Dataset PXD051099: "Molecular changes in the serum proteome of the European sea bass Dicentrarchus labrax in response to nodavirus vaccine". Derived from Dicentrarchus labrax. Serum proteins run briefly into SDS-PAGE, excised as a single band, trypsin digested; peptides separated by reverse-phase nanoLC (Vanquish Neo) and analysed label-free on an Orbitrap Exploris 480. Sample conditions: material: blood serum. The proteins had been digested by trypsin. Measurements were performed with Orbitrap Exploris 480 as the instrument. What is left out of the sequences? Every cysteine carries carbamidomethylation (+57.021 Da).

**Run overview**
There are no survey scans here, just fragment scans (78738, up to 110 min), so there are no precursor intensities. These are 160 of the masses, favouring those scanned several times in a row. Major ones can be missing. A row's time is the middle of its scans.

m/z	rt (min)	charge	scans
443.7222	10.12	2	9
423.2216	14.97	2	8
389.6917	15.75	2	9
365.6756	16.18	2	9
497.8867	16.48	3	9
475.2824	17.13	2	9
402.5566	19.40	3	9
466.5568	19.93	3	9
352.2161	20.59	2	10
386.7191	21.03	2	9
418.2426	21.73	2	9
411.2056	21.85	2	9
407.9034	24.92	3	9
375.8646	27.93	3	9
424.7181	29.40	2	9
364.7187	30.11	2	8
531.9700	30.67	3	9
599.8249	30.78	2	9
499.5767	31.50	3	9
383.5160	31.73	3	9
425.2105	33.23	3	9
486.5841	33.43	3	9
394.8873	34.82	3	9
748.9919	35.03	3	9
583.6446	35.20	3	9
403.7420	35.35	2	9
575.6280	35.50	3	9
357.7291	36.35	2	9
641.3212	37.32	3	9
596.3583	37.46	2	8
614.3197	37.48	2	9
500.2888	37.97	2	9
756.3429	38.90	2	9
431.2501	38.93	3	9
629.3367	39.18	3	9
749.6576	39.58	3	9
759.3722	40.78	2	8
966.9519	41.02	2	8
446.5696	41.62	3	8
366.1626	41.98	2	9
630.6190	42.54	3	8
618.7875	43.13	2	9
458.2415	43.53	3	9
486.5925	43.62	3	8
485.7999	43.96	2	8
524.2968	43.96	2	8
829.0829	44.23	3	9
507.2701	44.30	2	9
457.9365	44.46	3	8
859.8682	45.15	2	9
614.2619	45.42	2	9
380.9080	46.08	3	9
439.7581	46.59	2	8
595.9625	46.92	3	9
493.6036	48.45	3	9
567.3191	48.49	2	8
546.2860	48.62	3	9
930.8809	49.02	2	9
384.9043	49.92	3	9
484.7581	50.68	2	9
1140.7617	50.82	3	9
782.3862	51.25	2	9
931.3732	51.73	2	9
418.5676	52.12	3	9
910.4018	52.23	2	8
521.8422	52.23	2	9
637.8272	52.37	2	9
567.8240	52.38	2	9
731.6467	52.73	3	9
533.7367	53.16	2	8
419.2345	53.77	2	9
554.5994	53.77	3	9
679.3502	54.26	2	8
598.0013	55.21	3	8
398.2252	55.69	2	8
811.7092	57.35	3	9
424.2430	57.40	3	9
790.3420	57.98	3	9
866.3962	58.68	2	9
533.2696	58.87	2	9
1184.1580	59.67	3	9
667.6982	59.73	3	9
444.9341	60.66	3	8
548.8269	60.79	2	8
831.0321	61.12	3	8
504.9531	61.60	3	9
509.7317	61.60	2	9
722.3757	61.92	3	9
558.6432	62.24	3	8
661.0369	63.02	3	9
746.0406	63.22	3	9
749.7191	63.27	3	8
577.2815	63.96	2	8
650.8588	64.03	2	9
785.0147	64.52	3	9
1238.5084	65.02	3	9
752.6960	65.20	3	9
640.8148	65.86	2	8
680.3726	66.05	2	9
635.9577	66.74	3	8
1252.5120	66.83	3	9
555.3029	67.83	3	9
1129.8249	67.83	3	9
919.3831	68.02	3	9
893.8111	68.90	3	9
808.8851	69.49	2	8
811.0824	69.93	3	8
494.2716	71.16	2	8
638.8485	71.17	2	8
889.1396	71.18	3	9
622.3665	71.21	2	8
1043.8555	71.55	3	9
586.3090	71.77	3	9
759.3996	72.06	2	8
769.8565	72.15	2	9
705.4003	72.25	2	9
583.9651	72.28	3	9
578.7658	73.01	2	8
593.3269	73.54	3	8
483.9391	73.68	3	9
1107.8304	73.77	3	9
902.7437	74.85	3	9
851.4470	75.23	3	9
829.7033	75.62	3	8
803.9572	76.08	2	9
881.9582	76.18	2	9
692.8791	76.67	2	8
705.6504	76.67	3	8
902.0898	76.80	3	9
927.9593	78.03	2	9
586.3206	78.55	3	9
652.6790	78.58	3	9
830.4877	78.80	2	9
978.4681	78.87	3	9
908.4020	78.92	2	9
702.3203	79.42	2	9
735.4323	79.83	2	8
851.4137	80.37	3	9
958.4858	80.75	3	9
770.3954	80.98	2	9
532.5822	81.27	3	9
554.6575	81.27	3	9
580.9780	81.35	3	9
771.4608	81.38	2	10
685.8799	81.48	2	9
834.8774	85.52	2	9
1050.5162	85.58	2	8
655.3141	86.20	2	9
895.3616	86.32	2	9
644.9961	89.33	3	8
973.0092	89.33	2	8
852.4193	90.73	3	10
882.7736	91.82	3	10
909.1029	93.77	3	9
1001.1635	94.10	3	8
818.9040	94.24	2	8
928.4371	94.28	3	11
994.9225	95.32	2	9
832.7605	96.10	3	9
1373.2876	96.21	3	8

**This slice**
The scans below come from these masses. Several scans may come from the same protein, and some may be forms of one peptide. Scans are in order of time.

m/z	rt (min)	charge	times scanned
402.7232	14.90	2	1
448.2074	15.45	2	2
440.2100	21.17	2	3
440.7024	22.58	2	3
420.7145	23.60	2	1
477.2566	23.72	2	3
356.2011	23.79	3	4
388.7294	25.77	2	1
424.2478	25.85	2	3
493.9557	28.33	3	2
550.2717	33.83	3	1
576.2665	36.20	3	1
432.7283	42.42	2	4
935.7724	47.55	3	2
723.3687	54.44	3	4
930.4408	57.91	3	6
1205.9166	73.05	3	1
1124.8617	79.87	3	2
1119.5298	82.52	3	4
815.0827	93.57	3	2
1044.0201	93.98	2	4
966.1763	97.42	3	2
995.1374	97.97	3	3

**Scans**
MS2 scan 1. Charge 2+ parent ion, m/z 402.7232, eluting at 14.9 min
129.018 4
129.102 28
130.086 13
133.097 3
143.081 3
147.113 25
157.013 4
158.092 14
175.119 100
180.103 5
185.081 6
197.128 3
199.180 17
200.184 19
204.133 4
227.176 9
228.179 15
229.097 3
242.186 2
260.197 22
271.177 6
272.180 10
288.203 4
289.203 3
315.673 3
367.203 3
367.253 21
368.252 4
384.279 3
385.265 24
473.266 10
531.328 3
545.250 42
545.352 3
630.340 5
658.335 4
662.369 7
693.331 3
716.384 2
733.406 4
Ranked matches:
* AAMRDIK (high, 99%)
Peak identities: 129.102 (y1-H2O+) | 130.086 (y1-NH3+) | 143.081 (b2+) | 147.113 (y1+) | 242.186 (y2-H2O+) | 260.197 (y2+) | 367.203 (y6++) | 531.328 (y4+) | 545.250 (b5+) | 630.340 (a6+) | 658.335 (b6+) | 662.369 (y5+) | 716.384 (y6-NH3+) | 733.406 (y6+)

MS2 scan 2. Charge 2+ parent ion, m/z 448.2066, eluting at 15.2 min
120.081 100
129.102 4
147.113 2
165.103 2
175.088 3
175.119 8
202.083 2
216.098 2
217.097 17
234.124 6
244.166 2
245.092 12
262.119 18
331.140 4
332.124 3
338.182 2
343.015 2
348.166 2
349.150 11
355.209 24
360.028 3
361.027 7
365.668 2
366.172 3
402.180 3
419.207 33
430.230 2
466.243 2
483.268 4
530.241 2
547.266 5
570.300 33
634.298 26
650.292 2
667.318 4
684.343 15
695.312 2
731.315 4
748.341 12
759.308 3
Ranked matches:
* FNSQPM[Oxidation]R (high, 99%)
Peak identities: 120.081 (immonium F) | 175.119 (y1+) | 202.083 (internal-NS) | 216.098 (internal-SQ) | 234.124 (a2+) | 245.092 (b2-NH3+) | 262.119 (b2+) | 331.140 (b3-H2O+) | 332.124 (b3-NH3+) | 349.150 (b3+) | 355.209 (y3-CH4SO+) | 365.668 (y6-H2O++) | 402.180 (y3-NH3+) | 419.207 (y3+) | 483.268 (y4-CH4SO+) | 530.241 (y4-NH3+) | 547.266 (y4+) | 570.300 (y5-CH4SO+) | 634.298 (y5+) | 684.343 (y6-CH4SO+) | 731.315 (y6-NH3+) | 748.341 (y6+)

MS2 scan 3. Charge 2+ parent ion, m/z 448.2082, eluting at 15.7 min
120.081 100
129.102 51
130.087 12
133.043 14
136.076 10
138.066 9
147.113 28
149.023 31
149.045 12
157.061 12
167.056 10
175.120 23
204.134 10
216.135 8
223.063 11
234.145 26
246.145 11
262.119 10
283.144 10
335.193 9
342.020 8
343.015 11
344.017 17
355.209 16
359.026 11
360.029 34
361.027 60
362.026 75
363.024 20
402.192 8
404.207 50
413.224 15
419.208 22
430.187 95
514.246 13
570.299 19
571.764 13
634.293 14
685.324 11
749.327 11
Same precursor as scan 2 and at about the same time. Shared peaks include scan 2's b2+, y1+, y3+ and y5+.
Ranked matches:
* FNSQPM[Oxidation]R (fairly high, 95%)
Peak identities: 120.081 (immonium F) | 175.120 (y1+) | 262.119 (b2+) | 355.209 (y3-CH4SO+) | 419.208 (y3+) | 570.299 (y5-CH4SO+) | 634.293 (y5+)

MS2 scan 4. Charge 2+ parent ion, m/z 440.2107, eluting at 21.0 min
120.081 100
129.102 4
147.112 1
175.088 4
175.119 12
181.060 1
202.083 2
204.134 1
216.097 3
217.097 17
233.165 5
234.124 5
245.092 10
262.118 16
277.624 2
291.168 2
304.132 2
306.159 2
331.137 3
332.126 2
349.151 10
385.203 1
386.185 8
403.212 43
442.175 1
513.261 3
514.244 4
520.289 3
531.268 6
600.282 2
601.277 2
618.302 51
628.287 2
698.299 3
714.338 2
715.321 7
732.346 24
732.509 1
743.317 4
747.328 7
Compared with scan 2, this peptide measures about 15.99 Da lighter. Shared peaks include that scan's b2+, b3+ and y1+. Moved by the same mass: that scan's y3+ to 403.212, y4+ to 531.268, y5+ to 618.302, y6+ to 732.346.
Ranked matches:
* FNSQPMR (high, 99%)
Peak identities: 120.081 (immonium F) | 175.119 (y1+) | 202.083 (internal-NS) | 216.097 (internal-SQ) | 234.124 (a2+) | 245.092 (b2-NH3+) | 262.118 (b2+) | 306.159 (y2+) | 331.137 (b3-H2O+) | 332.126 (b3-NH3+) | 349.151 (b3+) | 385.203 (y3-H2O+) | 386.185 (y3-NH3+) | 403.212 (y3+) | 513.261 (y4-H2O+) | 514.244 (y4-NH3+) | 531.268 (y4+) | 601.277 (y5-NH3+) | 618.302 (y5+) | 714.338 (y6-H2O+) | 715.321 (y6-NH3+) | 732.346 (y6+)

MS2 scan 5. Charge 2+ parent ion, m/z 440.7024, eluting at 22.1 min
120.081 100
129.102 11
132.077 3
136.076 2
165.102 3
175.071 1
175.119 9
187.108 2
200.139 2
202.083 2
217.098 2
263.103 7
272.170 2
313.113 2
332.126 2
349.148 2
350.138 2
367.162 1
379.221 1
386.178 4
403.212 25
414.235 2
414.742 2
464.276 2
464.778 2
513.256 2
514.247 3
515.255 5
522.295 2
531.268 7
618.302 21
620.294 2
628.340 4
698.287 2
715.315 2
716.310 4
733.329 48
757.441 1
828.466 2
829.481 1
Relative to scan 4, this peptide measures about 0.98 Da heavier. The peaks in common include that scan's y1+, y3+, y4+ and y5+. Moved by the same mass: that scan's b2+ to 263.103, b3+ to 350.138, y6+ to 733.329.
Ranked matches:
* FN[Deamidated]SQPMR (high, 99%)
Peak identities: 120.081 (immonium F) | 175.119 (y1+) | 263.103 (b2+) | 332.126 (b3-H2O+) | 350.138 (b3+) | 403.212 (y3+) | 513.256 (y4-H2O+) | 514.247 (y4-NH3+) | 531.268 (y4+) | 618.302 (y5+) | 715.315 (y6-H2O+) | 733.329 (y6+)

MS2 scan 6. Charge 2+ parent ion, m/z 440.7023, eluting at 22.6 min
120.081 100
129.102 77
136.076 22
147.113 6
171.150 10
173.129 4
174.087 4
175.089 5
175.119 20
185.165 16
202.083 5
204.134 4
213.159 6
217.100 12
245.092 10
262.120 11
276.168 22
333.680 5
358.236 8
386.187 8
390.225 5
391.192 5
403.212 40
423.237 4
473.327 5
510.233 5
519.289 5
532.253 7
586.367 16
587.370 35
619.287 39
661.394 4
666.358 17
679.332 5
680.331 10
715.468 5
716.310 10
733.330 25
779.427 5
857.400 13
Same precursor as scan 5 and at about the same time. A modification may sit on another residue here, which would move the fragments between the two sites. Recurring here: scan 5's y1+, y3+ and y6+.
Ranked matches:
* FNSQ[Deamidated]PMR (high, 99%)
Peak identities: 120.081 (immonium F) | 174.087 (internal-NS-CO) | 175.119 (y1+) | 202.083 (internal-NS) | 245.092 (b2-NH3+) | 262.120 (b2+) | 386.187 (y3-NH3+) | 403.212 (y3+) | 532.253 (y4+) | 619.287 (y5+) | 716.310 (y6-NH3+) | 733.330 (y6+)

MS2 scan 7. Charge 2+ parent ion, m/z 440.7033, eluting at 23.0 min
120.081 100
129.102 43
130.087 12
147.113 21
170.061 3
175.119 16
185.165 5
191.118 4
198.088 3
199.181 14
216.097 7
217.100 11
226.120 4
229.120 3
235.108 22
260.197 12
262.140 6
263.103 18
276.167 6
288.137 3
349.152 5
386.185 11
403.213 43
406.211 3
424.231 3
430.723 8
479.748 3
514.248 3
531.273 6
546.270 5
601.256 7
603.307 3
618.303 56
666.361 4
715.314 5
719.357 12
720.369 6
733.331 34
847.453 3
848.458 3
Same precursor as scan 5. Recurring here: that scan's b2+, y1+, y3+, y4+, y5+ and y6+.
Ranked matches:
* FN[Deamidated]SQPMR (high, 99%)
Peak identities: 120.081 (immonium F) | 175.119 (y1+) | 198.088 (internal-SQ-H2O) | 216.097 (internal-SQ) | 226.120 (internal-QP) | 235.108 (a2+) | 263.103 (b2+) | 386.185 (y3-NH3+) | 403.213 (y3+) | 514.248 (y4-NH3+) | 531.273 (y4+) | 618.303 (y5+) | 715.314 (y6-H2O+) | 733.331 (y6+)

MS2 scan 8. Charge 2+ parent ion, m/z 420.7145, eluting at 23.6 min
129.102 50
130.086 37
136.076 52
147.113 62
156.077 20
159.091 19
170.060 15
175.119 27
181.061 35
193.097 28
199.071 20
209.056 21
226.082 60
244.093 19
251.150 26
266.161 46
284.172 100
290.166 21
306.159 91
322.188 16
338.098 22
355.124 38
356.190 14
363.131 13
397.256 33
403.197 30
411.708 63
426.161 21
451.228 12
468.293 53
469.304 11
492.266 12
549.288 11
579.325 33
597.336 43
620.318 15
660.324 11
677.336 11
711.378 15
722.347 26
Ranked matches:
* ENEAIHK (high, 99%)
Peak identities: 129.102 (y1-H2O+) | 130.086 (y1-NH3+) | 147.113 (y1+) | 226.082 (b2-H2O+) | 244.093 (b2+) | 251.150 (internal-IH) | 266.161 (y2-H2O+) | 284.172 (y2+) | 290.166 (y5-H2O++) | 322.188 (internal-AIH) | 355.124 (b3-H2O+) | 356.190 (y6++) | 397.256 (y3+) | 411.708 (prec-H2O++) | 426.161 (b4-H2O+) | 451.228 (internal-EAIH) | 468.293 (y4+) | 579.325 (y5-H2O+) | 597.336 (y5+) | 711.378 (y6+)

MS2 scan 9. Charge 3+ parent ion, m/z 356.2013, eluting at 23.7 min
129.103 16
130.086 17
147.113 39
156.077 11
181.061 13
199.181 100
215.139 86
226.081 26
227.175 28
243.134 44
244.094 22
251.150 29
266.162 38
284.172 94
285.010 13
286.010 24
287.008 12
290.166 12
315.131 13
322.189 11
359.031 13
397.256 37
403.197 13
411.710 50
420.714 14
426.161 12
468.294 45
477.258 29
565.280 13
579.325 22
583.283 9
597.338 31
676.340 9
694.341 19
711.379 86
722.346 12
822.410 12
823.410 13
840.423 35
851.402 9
Compared with scan 8, the neutral mass is about 226.17 Da heavier. Shared peaks include scan 8's y1+, y2+, y3+, y4+, y5+ and y6+.
Ranked matches:
* LLENEAIHK (high, 99%)
Peak identities: 129.103 (y1-H2O+) | 130.086 (y1-NH3+) | 147.113 (y1+) | 199.181 (a2+) | 215.139 (internal-LE-CO) | 226.081 (internal-EN-H2O) | 227.175 (b2+) | 243.134 (internal-LE) | 244.094 (internal-EN) | 251.150 (internal-IH) | 266.162 (y2-H2O+) | 284.172 (y2+) | 290.166 (y5-H2O++) | 315.131 (internal-NEA) | 322.189 (internal-AIH) | 397.256 (y3+) | 411.710 (y7-H2O++) | 420.714 (y7++) | 468.294 (y4+) | 477.258 (y8++) | 579.325 (y5-H2O+) | 597.338 (y5+) | 711.379 (y6+) | 822.410 (y7-H2O+) | 823.410 (y7-H2O+ M+1) | 840.423 (y7+)

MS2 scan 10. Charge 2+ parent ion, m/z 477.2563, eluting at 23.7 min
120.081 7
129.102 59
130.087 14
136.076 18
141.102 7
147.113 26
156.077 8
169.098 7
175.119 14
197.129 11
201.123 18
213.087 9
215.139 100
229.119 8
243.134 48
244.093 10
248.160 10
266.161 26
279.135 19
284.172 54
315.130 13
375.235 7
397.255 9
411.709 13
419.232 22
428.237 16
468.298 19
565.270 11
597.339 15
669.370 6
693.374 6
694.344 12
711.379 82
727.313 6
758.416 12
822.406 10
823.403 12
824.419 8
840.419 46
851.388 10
Against scan 8, this peptide measures about 113.08 Da heavier. The peaks in common include that scan's y1+, y2+, y3+, y4+, y5+ and y6+.
Ranked matches:
* LENEAIHK (high, 99%)
Peak identities: 129.102 (y1-H2O+) | 130.087 (y1-NH3+) | 147.113 (y1+) | 215.139 (a2+) | 243.134 (b2+) | 244.093 (internal-EN) | 266.161 (y2-H2O+) | 284.172 (y2+) | 315.130 (internal-NEA) | 397.255 (y3+) | 411.709 (y7-H2O++) | 468.298 (y4+) | 597.339 (y5+) | 693.374 (y6-H2O+) | 711.379 (y6+) | 822.406 (y7-H2O+) | 840.419 (y7+)

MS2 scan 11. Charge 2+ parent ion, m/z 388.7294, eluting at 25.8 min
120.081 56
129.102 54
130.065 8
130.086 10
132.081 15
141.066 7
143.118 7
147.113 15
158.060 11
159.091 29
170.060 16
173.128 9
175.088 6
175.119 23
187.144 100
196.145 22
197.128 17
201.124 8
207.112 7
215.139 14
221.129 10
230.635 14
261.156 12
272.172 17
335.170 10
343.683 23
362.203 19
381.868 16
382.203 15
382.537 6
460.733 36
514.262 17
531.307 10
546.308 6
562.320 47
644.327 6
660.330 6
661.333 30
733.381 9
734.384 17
Ranked matches:
* TLSITNK (fairly high, 95%)
Peak identities: 129.102 (y1-H2O+) | 130.086 (y1-NH3+) | 147.113 (y1+) | 187.144 (a2+) | 197.128 (b2-H2O+) | 215.139 (b2+) | 261.156 (y2+) | 362.203 (y3+) | 562.320 (y5+)

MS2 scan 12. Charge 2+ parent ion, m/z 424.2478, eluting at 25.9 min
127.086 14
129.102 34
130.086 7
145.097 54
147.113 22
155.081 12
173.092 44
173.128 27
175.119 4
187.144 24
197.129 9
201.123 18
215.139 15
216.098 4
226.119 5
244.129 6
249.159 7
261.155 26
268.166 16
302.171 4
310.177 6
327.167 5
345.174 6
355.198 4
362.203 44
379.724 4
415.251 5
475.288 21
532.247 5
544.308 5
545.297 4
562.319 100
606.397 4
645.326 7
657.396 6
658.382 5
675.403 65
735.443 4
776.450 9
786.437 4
Against scan 11, this peptide measures about 71.04 Da heavier. Shared peaks include that scan's y1+, y2+, y3+ and y5+.
Ranked matches:
* ATLSITNK (high, 99%)
Peak identities: 129.102 (y1-H2O+) | 130.086 (y1-NH3+) | 145.097 (a2+) | 147.113 (y1+) | 155.081 (b2-H2O+) | 173.092 (b2+) | 173.128 (internal-LS-CO) | 187.144 (internal-TL-CO) | 197.129 (internal-TL-H2O) | 201.123 (internal-LS) | 215.139 (internal-TL) | 216.098 (internal-TN) | 244.129 (y2-NH3+) | 261.155 (y2+) | 268.166 (b3-H2O+) | 302.171 (internal-TLS) | 345.174 (y3-NH3+) | 355.198 (b4-H2O+) | 362.203 (y3+) | 379.724 (y7-H2O++) | 475.288 (y4+) | 544.308 (y5-H2O+) | 545.297 (y5-NH3+) | 562.319 (y5+) | 657.396 (y6-H2O+) | 658.382 (y6-NH3+) | 675.403 (y6+) | 776.450 (y7+)

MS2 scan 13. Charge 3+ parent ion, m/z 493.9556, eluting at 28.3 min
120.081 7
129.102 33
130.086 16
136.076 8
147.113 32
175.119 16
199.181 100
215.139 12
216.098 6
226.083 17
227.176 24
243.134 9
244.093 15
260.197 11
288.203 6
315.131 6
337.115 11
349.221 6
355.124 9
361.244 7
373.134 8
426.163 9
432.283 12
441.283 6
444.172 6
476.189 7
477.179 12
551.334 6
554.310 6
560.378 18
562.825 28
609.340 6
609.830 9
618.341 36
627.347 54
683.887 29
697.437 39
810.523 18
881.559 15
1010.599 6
Against scan 9, the neutral mass is about 413.26 Da heavier. The peaks in common include that scan's b2+ and y1+. Shifted by that mass, divided by the ion's charge: that scan's y2+ to 697.437 (y6+ here), y3+ to 810.523 (y7+ here), y4+ to 881.559 (y8+ here), y5+ to 1010.599 (y9+ here), y7++ to 627.347 (y11++ here).
Ranked matches:
* LLENEAIHKATLK (high, 99%)
Peak identities: 129.102 (y1-H2O+) | 130.086 (y1-NH3+) | 147.113 (y1+) | 199.181 (a2+) | 215.139 (internal-TL) | 216.098 (internal-EN-CO) | 226.083 (internal-EN-H2O) | 227.176 (b2+) | 243.134 (internal-LE) | 244.093 (internal-EN) | 260.197 (y2+) | 315.131 (internal-NEA) | 349.221 (y6++) | 355.124 (internal-ENE-H2O) | 361.244 (y3+) | 373.134 (internal-ENE) | 432.283 (y4+) | 441.283 (y8++) | 444.172 (internal-ENEA) | 554.310 (y10-NH3++) | 560.378 (y5+) | 562.825 (y10++) | 618.341 (y11-H2O++) | 627.347 (y11++) | 683.887 (y12++) | 697.437 (y6+) | 810.523 (y7+) | 881.559 (y8+) | 1010.599 (y9+)

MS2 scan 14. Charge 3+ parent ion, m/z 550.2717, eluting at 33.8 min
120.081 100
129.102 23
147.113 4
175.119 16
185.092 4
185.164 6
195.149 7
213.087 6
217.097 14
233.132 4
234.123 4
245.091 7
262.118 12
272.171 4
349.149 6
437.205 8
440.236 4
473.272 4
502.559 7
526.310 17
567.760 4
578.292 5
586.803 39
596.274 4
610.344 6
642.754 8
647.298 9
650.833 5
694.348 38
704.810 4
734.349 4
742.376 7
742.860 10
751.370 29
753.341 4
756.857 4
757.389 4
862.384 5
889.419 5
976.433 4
Relative to scan 4, this peptide measures about 769.39 Da heavier. Shared peaks include that scan's b2+, b3+ and y1+.
Ranked matches:
* FNSQPMRFDHTIR (high, 99%)
Peak identities: 120.081 (immonium F) | 175.119 (y1+) | 234.123 (a2+) | 245.091 (b2-NH3+) | 262.118 (b2+) | 349.149 (b3+) | 526.310 (y4+) | 578.292 (y9-NH3++) | 586.803 (y9++) | 647.298 (internal-PMRFD) | 650.833 (y10++) | 694.348 (y11++) | 742.860 (y12-NH3++) | 751.370 (y12++)

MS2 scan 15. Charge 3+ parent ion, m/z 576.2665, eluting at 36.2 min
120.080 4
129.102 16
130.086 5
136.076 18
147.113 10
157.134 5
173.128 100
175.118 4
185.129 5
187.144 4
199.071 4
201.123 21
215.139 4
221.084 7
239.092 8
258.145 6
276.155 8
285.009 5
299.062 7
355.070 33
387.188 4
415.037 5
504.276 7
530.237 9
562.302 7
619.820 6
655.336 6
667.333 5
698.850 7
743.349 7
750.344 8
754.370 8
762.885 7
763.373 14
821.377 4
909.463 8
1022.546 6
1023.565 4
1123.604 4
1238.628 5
Ranked matches:
* HTYQVNYADMTANAK (fairly high, 90%)
Peak identities: 129.102 (y1-H2O+) | 130.086 (y1-NH3+) | 136.076 (immonium Y) | 147.113 (y1+) | 201.123 (y2-NH3+) | 504.276 (y5+) | 530.237 (b4+) | 743.349 (b6+) | 750.344 (y7+) | 821.377 (y8+)
Probably co-isolated: TVESANTINKYVEEK (3+, m/z 575.63): 276.155 (y2+) | 667.333 (y5+) | 909.463 (y7+) | 1022.546 (y8+) | 1123.604 (y9+)

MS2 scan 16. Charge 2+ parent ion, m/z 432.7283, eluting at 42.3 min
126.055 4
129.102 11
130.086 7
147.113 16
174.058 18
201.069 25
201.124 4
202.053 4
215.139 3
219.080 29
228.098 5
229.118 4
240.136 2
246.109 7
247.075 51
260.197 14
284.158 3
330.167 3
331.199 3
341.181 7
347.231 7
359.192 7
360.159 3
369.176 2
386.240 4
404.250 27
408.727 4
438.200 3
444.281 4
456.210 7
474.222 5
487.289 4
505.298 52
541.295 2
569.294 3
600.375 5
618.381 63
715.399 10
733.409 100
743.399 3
Ranked matches:
* MDLTGSLK (high, 99%)
Peak identities: 129.102 (y1-H2O+) | 130.086 (y1-NH3+) | 147.113 (y1+) | 201.124 (internal-SL) | 215.139 (internal-LT) | 219.080 (a2+) | 228.098 (internal-TGS-H2O) | 229.118 (internal-DL) | 246.109 (internal-TGS) | 247.075 (b2+) | 260.197 (y2+) | 330.167 (internal-DLT) | 347.231 (y3+) | 359.192 (internal-LTGS) | 360.159 (b3+) | 386.240 (y4-H2O+) | 404.250 (y4+) | 487.289 (y5-H2O+) | 505.298 (y5+) | 600.375 (y6-H2O+) | 618.381 (y6+) | 715.399 (y7-H2O+) | 733.409 (y7+)

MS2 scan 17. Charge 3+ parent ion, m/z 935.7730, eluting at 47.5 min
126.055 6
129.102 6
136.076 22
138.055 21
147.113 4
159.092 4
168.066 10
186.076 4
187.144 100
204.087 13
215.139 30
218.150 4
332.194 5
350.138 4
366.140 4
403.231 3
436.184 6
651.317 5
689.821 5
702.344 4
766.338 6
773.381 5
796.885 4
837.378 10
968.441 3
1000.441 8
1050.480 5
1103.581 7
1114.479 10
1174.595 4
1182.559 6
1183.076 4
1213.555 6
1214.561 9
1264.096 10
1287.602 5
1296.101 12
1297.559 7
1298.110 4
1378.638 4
Ranked matches:
* TIYGEEEIKHTYQVNYADM[Oxidation]TANAK (high, 99%)
Peak identities: 129.102 (y1-H2O+) | 136.076 (immonium Y) | 147.113 (y1+) | 187.144 (a2+) | 215.139 (b2+) | 218.150 (y2+) | 332.194 (y3+) | 350.138 (internal-YGE) | 403.231 (y4+) | 651.317 (y6+) | 702.344 (y7-CH4SO+) | 766.338 (y7+) | 773.381 (y8-CH4SO+) | 796.885 (b13++) | 837.378 (y8+) | 1000.441 (y9+) | 1114.479 (y10+) | 1182.559 (y21-CH4SO++) | 1213.555 (y11+) | 1214.561 (y21++) | 1264.096 (y22-CH4SO++) | 1296.101 (y22++)

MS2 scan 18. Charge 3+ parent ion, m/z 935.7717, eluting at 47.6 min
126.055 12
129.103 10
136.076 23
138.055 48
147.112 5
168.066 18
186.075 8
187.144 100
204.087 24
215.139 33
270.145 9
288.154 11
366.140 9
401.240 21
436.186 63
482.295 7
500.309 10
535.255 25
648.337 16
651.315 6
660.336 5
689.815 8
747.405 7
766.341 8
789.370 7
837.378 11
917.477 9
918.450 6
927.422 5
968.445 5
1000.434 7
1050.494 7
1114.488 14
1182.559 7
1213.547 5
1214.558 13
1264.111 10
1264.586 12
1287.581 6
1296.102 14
Same precursor as scan 17 and at about the same time. Shared peaks include that scan's y6+, y7+, y8+, y9+, y10+, y11+, y21++ and y22++.
Ranked matches:
* TIYGEEEIKHTYQVNYADM[Oxidation]TANAK (fairly high, 90%)
Peak identities: 129.103 (y1-H2O+) | 136.076 (immonium Y) | 147.112 (y1+) | 187.144 (a2+) | 215.139 (b2+) | 651.315 (y6+) | 766.341 (y7+) | 837.378 (y8+) | 927.422 (y16-NH3++) | 1000.434 (y9+) | 1050.494 (y10-CH4SO+) | 1114.488 (y10+) | 1182.559 (y21-CH4SO++) | 1213.547 (y11+) | 1214.558 (y21++) | 1287.581 (y22-NH3++) | 1296.102 (y22++)

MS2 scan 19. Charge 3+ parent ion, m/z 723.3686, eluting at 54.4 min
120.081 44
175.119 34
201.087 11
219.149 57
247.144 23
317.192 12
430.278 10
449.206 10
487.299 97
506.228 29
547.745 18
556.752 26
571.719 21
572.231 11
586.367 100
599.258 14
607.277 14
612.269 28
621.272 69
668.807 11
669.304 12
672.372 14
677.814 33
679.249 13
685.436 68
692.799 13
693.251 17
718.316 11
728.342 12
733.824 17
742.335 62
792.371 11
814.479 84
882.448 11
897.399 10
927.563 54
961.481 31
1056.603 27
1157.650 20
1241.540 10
Ranked matches:
* VFGTHMSHNTELEVVGLAAR (high, 99%)
Peak identities: 120.081 (immonium F) | 175.119 (y1+) | 219.149 (a2+) | 247.144 (b2+) | 317.192 (y3+) | 430.278 (y4+) | 449.206 (b8++) | 487.299 (y5+) | 506.228 (b9++) | 547.745 (b10-H2O++) | 556.752 (b10++) | 586.367 (y6+) | 612.269 (b11-H2O++) | 621.272 (b11++) | 668.807 (b12-H2O++) | 669.304 (b12-NH3++) | 677.814 (b12++) | 685.436 (y7+) | 733.824 (b13-NH3++) | 742.335 (b13++) | 814.479 (y8+) | 882.448 (y16++) | 897.399 (b8+) | 927.563 (y9+) | 961.481 (y18++) | 1056.603 (y10+) | 1157.650 (y11+) | 1241.540 (b11+)

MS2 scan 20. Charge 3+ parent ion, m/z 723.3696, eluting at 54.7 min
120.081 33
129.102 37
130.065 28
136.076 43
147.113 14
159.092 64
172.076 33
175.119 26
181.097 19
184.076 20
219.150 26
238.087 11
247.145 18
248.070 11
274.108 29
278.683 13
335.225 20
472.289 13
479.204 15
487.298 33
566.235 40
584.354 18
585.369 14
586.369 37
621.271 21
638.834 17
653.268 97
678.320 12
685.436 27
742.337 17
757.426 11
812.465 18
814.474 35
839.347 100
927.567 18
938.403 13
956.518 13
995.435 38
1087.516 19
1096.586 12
Same precursor as scan 19 and at about the same time. The peaks in common include scan 19's b11++, b13++, y1+, y5+, y6+, y7+, y8+ and y9+.
Ranked matches:
* VFGTHMSHNTELEVVGLAAR (fairly high, 90%)
Peak identities: 120.081 (immonium F) | 175.119 (y1+) | 219.150 (a2+) | 247.145 (b2+) | 487.298 (y5+) | 586.369 (y6+) | 621.271 (b11++) | 685.436 (y7+) | 742.337 (b13++) | 814.474 (y8+) | 927.567 (y9+)

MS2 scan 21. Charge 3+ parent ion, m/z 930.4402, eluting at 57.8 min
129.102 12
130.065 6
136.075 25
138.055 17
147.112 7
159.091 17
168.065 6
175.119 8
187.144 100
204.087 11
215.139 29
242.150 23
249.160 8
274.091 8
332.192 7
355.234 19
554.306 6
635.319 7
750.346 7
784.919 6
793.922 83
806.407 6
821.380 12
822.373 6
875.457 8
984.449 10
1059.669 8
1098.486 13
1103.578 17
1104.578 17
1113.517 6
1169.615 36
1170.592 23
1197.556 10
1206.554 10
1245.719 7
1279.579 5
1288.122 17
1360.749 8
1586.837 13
Against scan 18, the neutral mass is about 15.99 Da lighter. The peaks in common include that scan's b2+ and y1+. Moved by the same mass: that scan's y6+ to 635.319, y7+ to 750.346, y8+ to 821.380, y9+ to 984.449, y10+ to 1098.486.
Ranked matches:
* TIYGEEEIKHTYQVNYADMTANAK (fairly high, 90%)
Peak identities: 129.102 (y1-H2O+) | 136.075 (immonium Y) | 147.112 (y1+) | 187.144 (a2+) | 215.139 (b2+) | 332.192 (y3+) | 635.319 (y6+) | 750.346 (y7+) | 821.380 (y8+) | 984.449 (y9+) | 1098.486 (y10+) | 1113.517 (y19++) | 1197.556 (y11+) | 1206.554 (y21++) | 1279.579 (y22-NH3++)

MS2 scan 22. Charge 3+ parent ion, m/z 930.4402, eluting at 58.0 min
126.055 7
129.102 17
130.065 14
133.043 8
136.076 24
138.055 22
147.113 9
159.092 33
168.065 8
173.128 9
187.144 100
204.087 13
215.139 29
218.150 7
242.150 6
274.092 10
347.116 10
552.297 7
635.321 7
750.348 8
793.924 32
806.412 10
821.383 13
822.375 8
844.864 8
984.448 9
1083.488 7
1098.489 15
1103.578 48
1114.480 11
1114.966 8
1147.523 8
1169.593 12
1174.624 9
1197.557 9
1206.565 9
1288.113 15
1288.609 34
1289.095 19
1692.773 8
Same precursor as scan 21 and at about the same time. The peaks in common include scan 21's y1+, y6+, y7+, y8+, y9+, y10+, y11+ and y21++.
Ranked matches:
* TIYGEEEIKHTYQVNYADMTANAK (fairly high, 90%)
Peak identities: 129.102 (y1-H2O+) | 136.076 (immonium Y) | 147.113 (y1+) | 187.144 (a2+) | 215.139 (b2+) | 218.150 (y2+) | 635.321 (y6+) | 750.348 (y7+) | 821.383 (y8+) | 984.448 (y9+) | 1098.489 (y10+) | 1197.557 (y11+) | 1206.565 (y21++)

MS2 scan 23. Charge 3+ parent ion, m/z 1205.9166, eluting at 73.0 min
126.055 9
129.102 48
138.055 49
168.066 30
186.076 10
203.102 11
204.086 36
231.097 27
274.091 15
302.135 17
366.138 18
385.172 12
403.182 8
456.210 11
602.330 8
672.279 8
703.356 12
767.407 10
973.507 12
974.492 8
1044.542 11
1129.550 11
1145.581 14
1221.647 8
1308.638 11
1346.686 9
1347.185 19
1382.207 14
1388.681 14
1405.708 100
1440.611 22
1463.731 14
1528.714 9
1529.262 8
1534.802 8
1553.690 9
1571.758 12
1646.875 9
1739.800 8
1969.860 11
Ranked matches:
* TEATASEYASYTHDITIDLKPYTASANVNNNLK (high, 99%)
Peak identities: 129.102 (y1-H2O+) | 203.102 (a2+) | 231.097 (b2+) | 302.135 (b3+) | 385.172 (b4-H2O+) | 403.182 (b4+) | 456.210 (b5-H2O+) | 602.330 (y5+) | 672.279 (b7-H2O+) | 703.356 (y13++) | 767.407 (y14++) | 973.507 (y9+) | 1044.542 (y10+) | 1145.581 (y11+) | 1221.647 (y22++) | 1308.638 (y12+) | 1346.686 (y24++) | 1347.185 (y24++ M+1) | 1382.207 (y25++) | 1388.681 (y13-NH3+) | 1405.708 (y13+) | 1463.731 (y26++) | 1571.758 (y28++) | 1646.875 (y15+) | 1969.860 (b18+)

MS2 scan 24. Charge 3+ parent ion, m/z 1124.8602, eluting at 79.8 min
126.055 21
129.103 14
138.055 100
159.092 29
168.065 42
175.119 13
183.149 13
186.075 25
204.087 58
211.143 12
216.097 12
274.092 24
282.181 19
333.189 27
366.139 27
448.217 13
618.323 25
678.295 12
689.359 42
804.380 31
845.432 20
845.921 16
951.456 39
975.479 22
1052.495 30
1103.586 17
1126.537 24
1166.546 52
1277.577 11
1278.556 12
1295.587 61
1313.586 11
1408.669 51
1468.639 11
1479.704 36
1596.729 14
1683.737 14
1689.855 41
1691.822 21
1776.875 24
Ranked matches:
* MNKDGM[Oxidation]TTSGTNTLQSPLALENTFDAGLDASR (low, 55%)
* M[Oxidation]NKDGMTTSGTNTLQSPLALENTFDAGLDASR (low, 40%)
Same sequence; the site is what is uncertain.
Peak identities (first sequence): 175.119 (y1+) | 183.149 (internal-PL-CO) | 211.143 (internal-PL) | 216.097 (y4-NH3++) | 282.181 (internal-PLA) | 333.189 (y3+) | 448.217 (y4+) | 618.323 (y6+) | 678.295 (b13++) | 689.359 (y7+) | 804.380 (y8+) | 845.432 (y16++) | 951.456 (y9+) | 1052.495 (y10+) | 1166.546 (y11+) | 1277.577 (y12-H2O+) | 1278.556 (y12-NH3+) | 1295.587 (y12+) | 1408.669 (y13+) | 1468.639 (b14+) | 1479.704 (y14+) | 1683.737 (b16+) | 1689.855 (y16+) | 1776.875 (y17+)

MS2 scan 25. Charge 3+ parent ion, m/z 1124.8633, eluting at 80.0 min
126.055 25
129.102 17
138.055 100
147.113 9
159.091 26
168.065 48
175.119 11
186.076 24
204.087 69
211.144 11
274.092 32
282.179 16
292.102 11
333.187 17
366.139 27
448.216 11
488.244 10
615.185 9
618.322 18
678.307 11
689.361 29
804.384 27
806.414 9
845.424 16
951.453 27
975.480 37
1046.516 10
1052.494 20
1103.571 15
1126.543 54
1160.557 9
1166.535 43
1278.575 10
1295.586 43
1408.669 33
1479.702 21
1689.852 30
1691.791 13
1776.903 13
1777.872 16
Ranked matches:
* MNKDGM[Oxidation]TTSGTNTLQSPLALENTFDAGLDASR (low, 50%)
* M[Oxidation]NKDGMTTSGTNTLQSPLALENTFDAGLDASR (low, 40%)
Same sequence; the site is what is uncertain.
Peak identities (first sequence): 175.119 (y1+) | 282.179 (internal-PLA) | 333.187 (y3+) | 448.216 (y4+) | 618.322 (y6+) | 689.361 (y7+) | 804.384 (y8+) | 845.424 (y16++) | 951.453 (y9+) | 1052.494 (y10+) | 1166.535 (y11+) | 1278.575 (y12-NH3+) | 1295.586 (y12+) | 1408.669 (y13+) | 1479.702 (y14+) | 1689.852 (y16+) | 1776.903 (y17+)

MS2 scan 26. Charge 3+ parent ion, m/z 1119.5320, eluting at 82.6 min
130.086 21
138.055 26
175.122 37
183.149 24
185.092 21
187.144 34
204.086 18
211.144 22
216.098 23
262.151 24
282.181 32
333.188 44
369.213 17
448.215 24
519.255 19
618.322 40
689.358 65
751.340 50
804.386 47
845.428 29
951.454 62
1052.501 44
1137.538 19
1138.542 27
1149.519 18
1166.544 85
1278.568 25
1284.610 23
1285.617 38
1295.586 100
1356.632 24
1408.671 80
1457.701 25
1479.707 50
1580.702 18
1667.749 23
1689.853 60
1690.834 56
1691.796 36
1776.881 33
Ranked matches:
* MNKDGMTTSGTNTLQSPLALENTFDAGLDASR (fairly high, 90%)
Peak identities: 175.122 (y1+) | 183.149 (internal-PL-CO) | 185.092 (internal-SP) | 211.144 (internal-PL) | 216.098 (y4-NH3++) | 262.151 (y2+) | 282.181 (internal-PLA) | 333.188 (y3+) | 369.213 (internal-SPLA) | 448.215 (y4+) | 618.322 (y6+) | 689.358 (y7+) | 804.386 (y8+) | 845.428 (y16++) | 951.454 (y9+) | 1052.501 (y10+) | 1149.519 (y11-NH3+) | 1166.544 (y11+) | 1278.568 (y12-NH3+) | 1295.586 (y12+) | 1408.671 (y13+) | 1479.707 (y14+) | 1580.702 (b15+) | 1667.749 (b16+) | 1689.853 (y16+) | 1776.881 (y17+)

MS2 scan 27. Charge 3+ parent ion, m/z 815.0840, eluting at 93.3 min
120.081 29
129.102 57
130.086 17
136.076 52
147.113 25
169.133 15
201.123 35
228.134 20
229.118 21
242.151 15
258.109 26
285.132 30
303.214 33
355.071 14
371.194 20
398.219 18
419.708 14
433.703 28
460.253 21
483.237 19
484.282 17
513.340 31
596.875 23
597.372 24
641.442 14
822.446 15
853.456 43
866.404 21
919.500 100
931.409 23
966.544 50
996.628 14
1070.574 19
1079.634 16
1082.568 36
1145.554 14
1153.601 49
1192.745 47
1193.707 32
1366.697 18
Ranked matches:
* DIKVDNANTLTITLSSFDFNSK (low, 60%)
Peak identities: 120.081 (immonium F) | 129.102 (y1-H2O+) | 130.086 (y1-NH3+) | 147.113 (y1+) | 201.123 (a2+) | 229.118 (b2+) | 931.409 (y8+) | 1145.554 (y10+)
Probably co-isolated: FHLVDAGLLINVAYPSFLGDKR (3+, m/z 815.78): 285.132 (b2+) | 303.214 (y2+) | 398.219 (b3+) | 822.446 (y7+) | 853.456 (b8+) | 919.500 (y8+) | 966.544 (b9+) | 1082.568 (y9+) | 1153.601 (y10+)

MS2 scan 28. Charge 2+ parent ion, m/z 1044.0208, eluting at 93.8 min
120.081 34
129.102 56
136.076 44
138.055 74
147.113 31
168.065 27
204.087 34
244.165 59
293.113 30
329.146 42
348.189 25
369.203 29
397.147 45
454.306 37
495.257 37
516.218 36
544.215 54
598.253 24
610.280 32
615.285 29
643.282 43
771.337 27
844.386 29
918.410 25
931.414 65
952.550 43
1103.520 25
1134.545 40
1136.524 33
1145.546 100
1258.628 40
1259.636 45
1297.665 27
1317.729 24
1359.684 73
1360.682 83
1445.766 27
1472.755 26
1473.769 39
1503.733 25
Ranked matches:
* VDNANTLTITLSSFDFNSK (high, 99%)
Peak identities: 120.081 (immonium F) | 129.102 (y1-H2O+) | 147.113 (y1+) | 329.146 (b3+) | 348.189 (y3+) | 495.257 (y4+) | 598.253 (b6-NH3+) | 610.280 (y5+) | 615.285 (b6+) | 844.386 (y7+) | 931.414 (y8+) | 1145.546 (y10+) | 1258.628 (y11+) | 1259.636 (y11+ M+1) | 1359.684 (y12+) | 1360.682 (y12+ M+1) | 1472.755 (y13+) | 1473.769 (y13+ M+1)

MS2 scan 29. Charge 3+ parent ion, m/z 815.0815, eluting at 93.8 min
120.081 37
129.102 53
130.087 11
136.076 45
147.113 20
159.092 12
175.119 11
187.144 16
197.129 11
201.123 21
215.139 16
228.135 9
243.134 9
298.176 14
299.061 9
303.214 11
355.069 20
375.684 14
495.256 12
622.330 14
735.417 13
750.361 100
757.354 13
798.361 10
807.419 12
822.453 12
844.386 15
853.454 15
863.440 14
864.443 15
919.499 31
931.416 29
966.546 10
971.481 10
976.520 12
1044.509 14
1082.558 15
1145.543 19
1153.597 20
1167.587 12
Relative to scan 28, the neutral mass is about 356.20 Da heavier. Recurring here: scan 28's y1+, y4+, y7+, y8+ and y10+. Shifted by that mass: scan 28's b6+ to 971.481 (b9+ here).
Ranked matches:
* DIKVDNANTLTITLSSFDFNSK (fairly high, 90%)
Peak identities: 120.081 (immonium F) | 129.102 (y1-H2O+) | 130.087 (y1-NH3+) | 147.113 (y1+) | 201.123 (a2+) | 495.256 (y4+) | 757.354 (y6+) | 844.386 (y7+) | 931.416 (y8+) | 971.481 (b9+) | 1044.509 (y9+) | 1145.543 (y10+) | 1167.587 (b11-H2O+)
Probably co-isolated: FHLVDAGLLINVAYPSFLGDKR (3+, m/z 815.78): 175.119 (y1+) | 303.214 (y2+) | 735.417 (y6+) | 822.453 (y7+) | 853.454 (b8+) | 919.499 (y8+) | 966.546 (b9+) | 1082.558 (y9+) | 1153.597 (y10+)

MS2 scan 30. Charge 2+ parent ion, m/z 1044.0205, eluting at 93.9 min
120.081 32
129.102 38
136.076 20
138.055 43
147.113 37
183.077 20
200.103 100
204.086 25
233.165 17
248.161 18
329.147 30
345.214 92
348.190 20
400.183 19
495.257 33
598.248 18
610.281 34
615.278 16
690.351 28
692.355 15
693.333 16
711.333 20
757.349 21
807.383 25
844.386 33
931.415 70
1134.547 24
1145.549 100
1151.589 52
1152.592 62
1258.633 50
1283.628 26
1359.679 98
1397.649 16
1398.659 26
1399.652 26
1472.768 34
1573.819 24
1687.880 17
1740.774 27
Same precursor as scan 28 and at about the same time. Shared peaks include scan 28's y4+, y5+, y7+, y8+, y10+, y11+, y12+ and y13+.
Ranked matches:
* VDNANTLTITLSSFDFNSK (high, 99%)
Peak identities: 120.081 (immonium F) | 129.102 (y1-H2O+) | 147.113 (y1+) | 329.147 (b3+) | 348.190 (y3+) | 400.183 (b4+) | 495.257 (y4+) | 598.248 (b6-NH3+) | 610.281 (y5+) | 615.278 (b6+) | 711.333 (b7-NH3+) | 757.349 (y6+) | 844.386 (y7+) | 931.415 (y8+) | 1145.549 (y10+) | 1258.633 (y11+) | 1359.679 (y12+) | 1472.768 (y13+) | 1573.819 (y14+)

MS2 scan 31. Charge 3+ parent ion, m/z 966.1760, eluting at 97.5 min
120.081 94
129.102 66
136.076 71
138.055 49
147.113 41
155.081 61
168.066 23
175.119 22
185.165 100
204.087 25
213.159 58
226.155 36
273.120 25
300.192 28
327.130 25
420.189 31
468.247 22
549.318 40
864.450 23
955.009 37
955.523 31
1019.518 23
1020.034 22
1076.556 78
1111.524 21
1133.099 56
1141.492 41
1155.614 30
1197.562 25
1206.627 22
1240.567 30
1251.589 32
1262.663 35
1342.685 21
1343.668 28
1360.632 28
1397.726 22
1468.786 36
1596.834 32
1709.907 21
Ranked matches:
* VLSANFINEAQLQAELYKMDLTGSLK (high, 99%)
Peak identities: 120.081 (immonium F) | 129.102 (y1-H2O+) | 136.076 (immonium Y) | 147.113 (y1+) | 185.165 (a2+) | 213.159 (b2+) | 273.120 (internal-SAN) | 300.192 (b3+) | 420.189 (internal-SANF) | 468.247 (b5-NH3+) | 864.450 (y8+) | 955.009 (y17++) | 1019.518 (y18++) | 1076.556 (y19++) | 1133.099 (y20++) | 1155.614 (y10+) | 1206.627 (y21++) | 1342.685 (y24++) | 1397.726 (y12+) | 1468.786 (y13+) | 1596.834 (y14+) | 1709.907 (y15+)

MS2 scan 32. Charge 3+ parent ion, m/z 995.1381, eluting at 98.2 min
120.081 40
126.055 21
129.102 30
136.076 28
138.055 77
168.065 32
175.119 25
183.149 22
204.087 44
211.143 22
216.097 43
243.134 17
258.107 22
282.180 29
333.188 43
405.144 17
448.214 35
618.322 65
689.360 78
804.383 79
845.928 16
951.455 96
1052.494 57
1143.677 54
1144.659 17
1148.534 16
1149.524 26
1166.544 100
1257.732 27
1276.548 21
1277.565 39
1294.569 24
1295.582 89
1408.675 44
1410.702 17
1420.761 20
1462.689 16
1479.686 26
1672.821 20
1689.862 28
Against scan 26, this peptide measures about 373.18 Da lighter. Recurring here: scan 26's y8+, y9+, y10+, y11+, y12+, y13+, y14+ and y16+. Shifted by that mass: scan 26's b16+ to 1294.569 (b13+ here).
Ranked matches:
* DGMTTSGTNTLQSPLALENTFDAGLDASR (high, 99%)
Peak identities: 120.081 (immonium F) | 175.119 (y1+) | 183.149 (internal-PL-CO) | 211.143 (internal-PL) | 216.097 (y4-NH3++) | 243.134 (internal-LE) | 282.180 (internal-PLA) | 333.188 (y3+) | 405.144 (b4+) | 448.214 (y4+) | 618.322 (y6+) | 689.360 (y7+) | 804.383 (y8+) | 951.455 (y9+) | 1052.494 (y10+) | 1148.534 (y11-H2O+) | 1149.524 (y11-NH3+) | 1166.544 (y11+) | 1276.548 (b13-H2O+) | 1277.565 (y12-H2O+) | 1294.569 (b13+) | 1295.582 (y12+) | 1408.675 (y13+) | 1462.689 (y14-NH3+) | 1479.686 (y14+) | 1672.821 (y16-NH3+) | 1689.862 (y16+)

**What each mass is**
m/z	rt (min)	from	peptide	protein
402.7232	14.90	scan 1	AAMRDIK	apobb.1
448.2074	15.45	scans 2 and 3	FNSQPM[Oxidation]R	apobb.1
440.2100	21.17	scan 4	FNSQPMR	apobb.1
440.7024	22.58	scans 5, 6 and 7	FN[Deamidated]SQPMR	apobb.1
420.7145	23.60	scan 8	ENEAIHK	apobb.1
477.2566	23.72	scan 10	LENEAIHK	apobb.1
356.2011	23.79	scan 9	LLENEAIHK	apobb.1
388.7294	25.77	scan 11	TLSITNK	apobb.1
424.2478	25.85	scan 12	ATLSITNK	apobb.1
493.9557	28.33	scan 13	LLENEAIHKATLK	apobb.1
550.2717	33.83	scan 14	FNSQPMRFDHTIR	apobb.1
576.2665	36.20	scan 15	HTYQVNYADMTANAK	apobb.1
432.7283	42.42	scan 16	MDLTGSLK	apobb.1
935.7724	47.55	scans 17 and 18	TIYGEEEIKHTYQVNYADM[Oxidation]TANAK	apobb.1
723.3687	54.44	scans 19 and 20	VFGTHMSHNTELEVVGLAAR	apobb.1
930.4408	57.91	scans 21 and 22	TIYGEEEIKHTYQVNYADMTANAK	apobb.1
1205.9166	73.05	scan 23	TEATASEYASYTHDITIDLKPYTASANVNNNLK	apobb.1
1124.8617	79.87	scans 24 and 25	MNKDGM[Oxidation]TTSGTNTLQSPLALENTFDAGLDASR (site uncertain)	apobb.1
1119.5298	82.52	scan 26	MNKDGMTTSGTNTLQSPLALENTFDAGLDASR	apobb.1
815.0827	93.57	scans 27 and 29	DIKVDNANTLTITLSSFDFNSK	apobb.1
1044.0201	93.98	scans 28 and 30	VDNANTLTITLSSFDFNSK	apobb.1
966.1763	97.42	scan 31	VLSANFINEAQLQAELYKMDLTGSLK	apobb.1
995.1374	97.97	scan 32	DGMTTSGTNTLQSPLALENTFDAGLDASR	apobb.1

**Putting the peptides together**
- Scans 1, 2, 3, 4, 5, 6, 7, 8, 9, 10, 11, 12, 13, 14, 15, 16, 17, 18, 19, 20, 21, 22, 23, 24, 25, 26, 28, 29, 30, 31 and 32: 19 peptides of Vitellogenin domain-containing protein (apobb.1, A0A8C4GX89). These scans cover residues 1585-1746, 1753-1772 and 1779-1791 of its 3807 residues. Scan 27 may belong here too.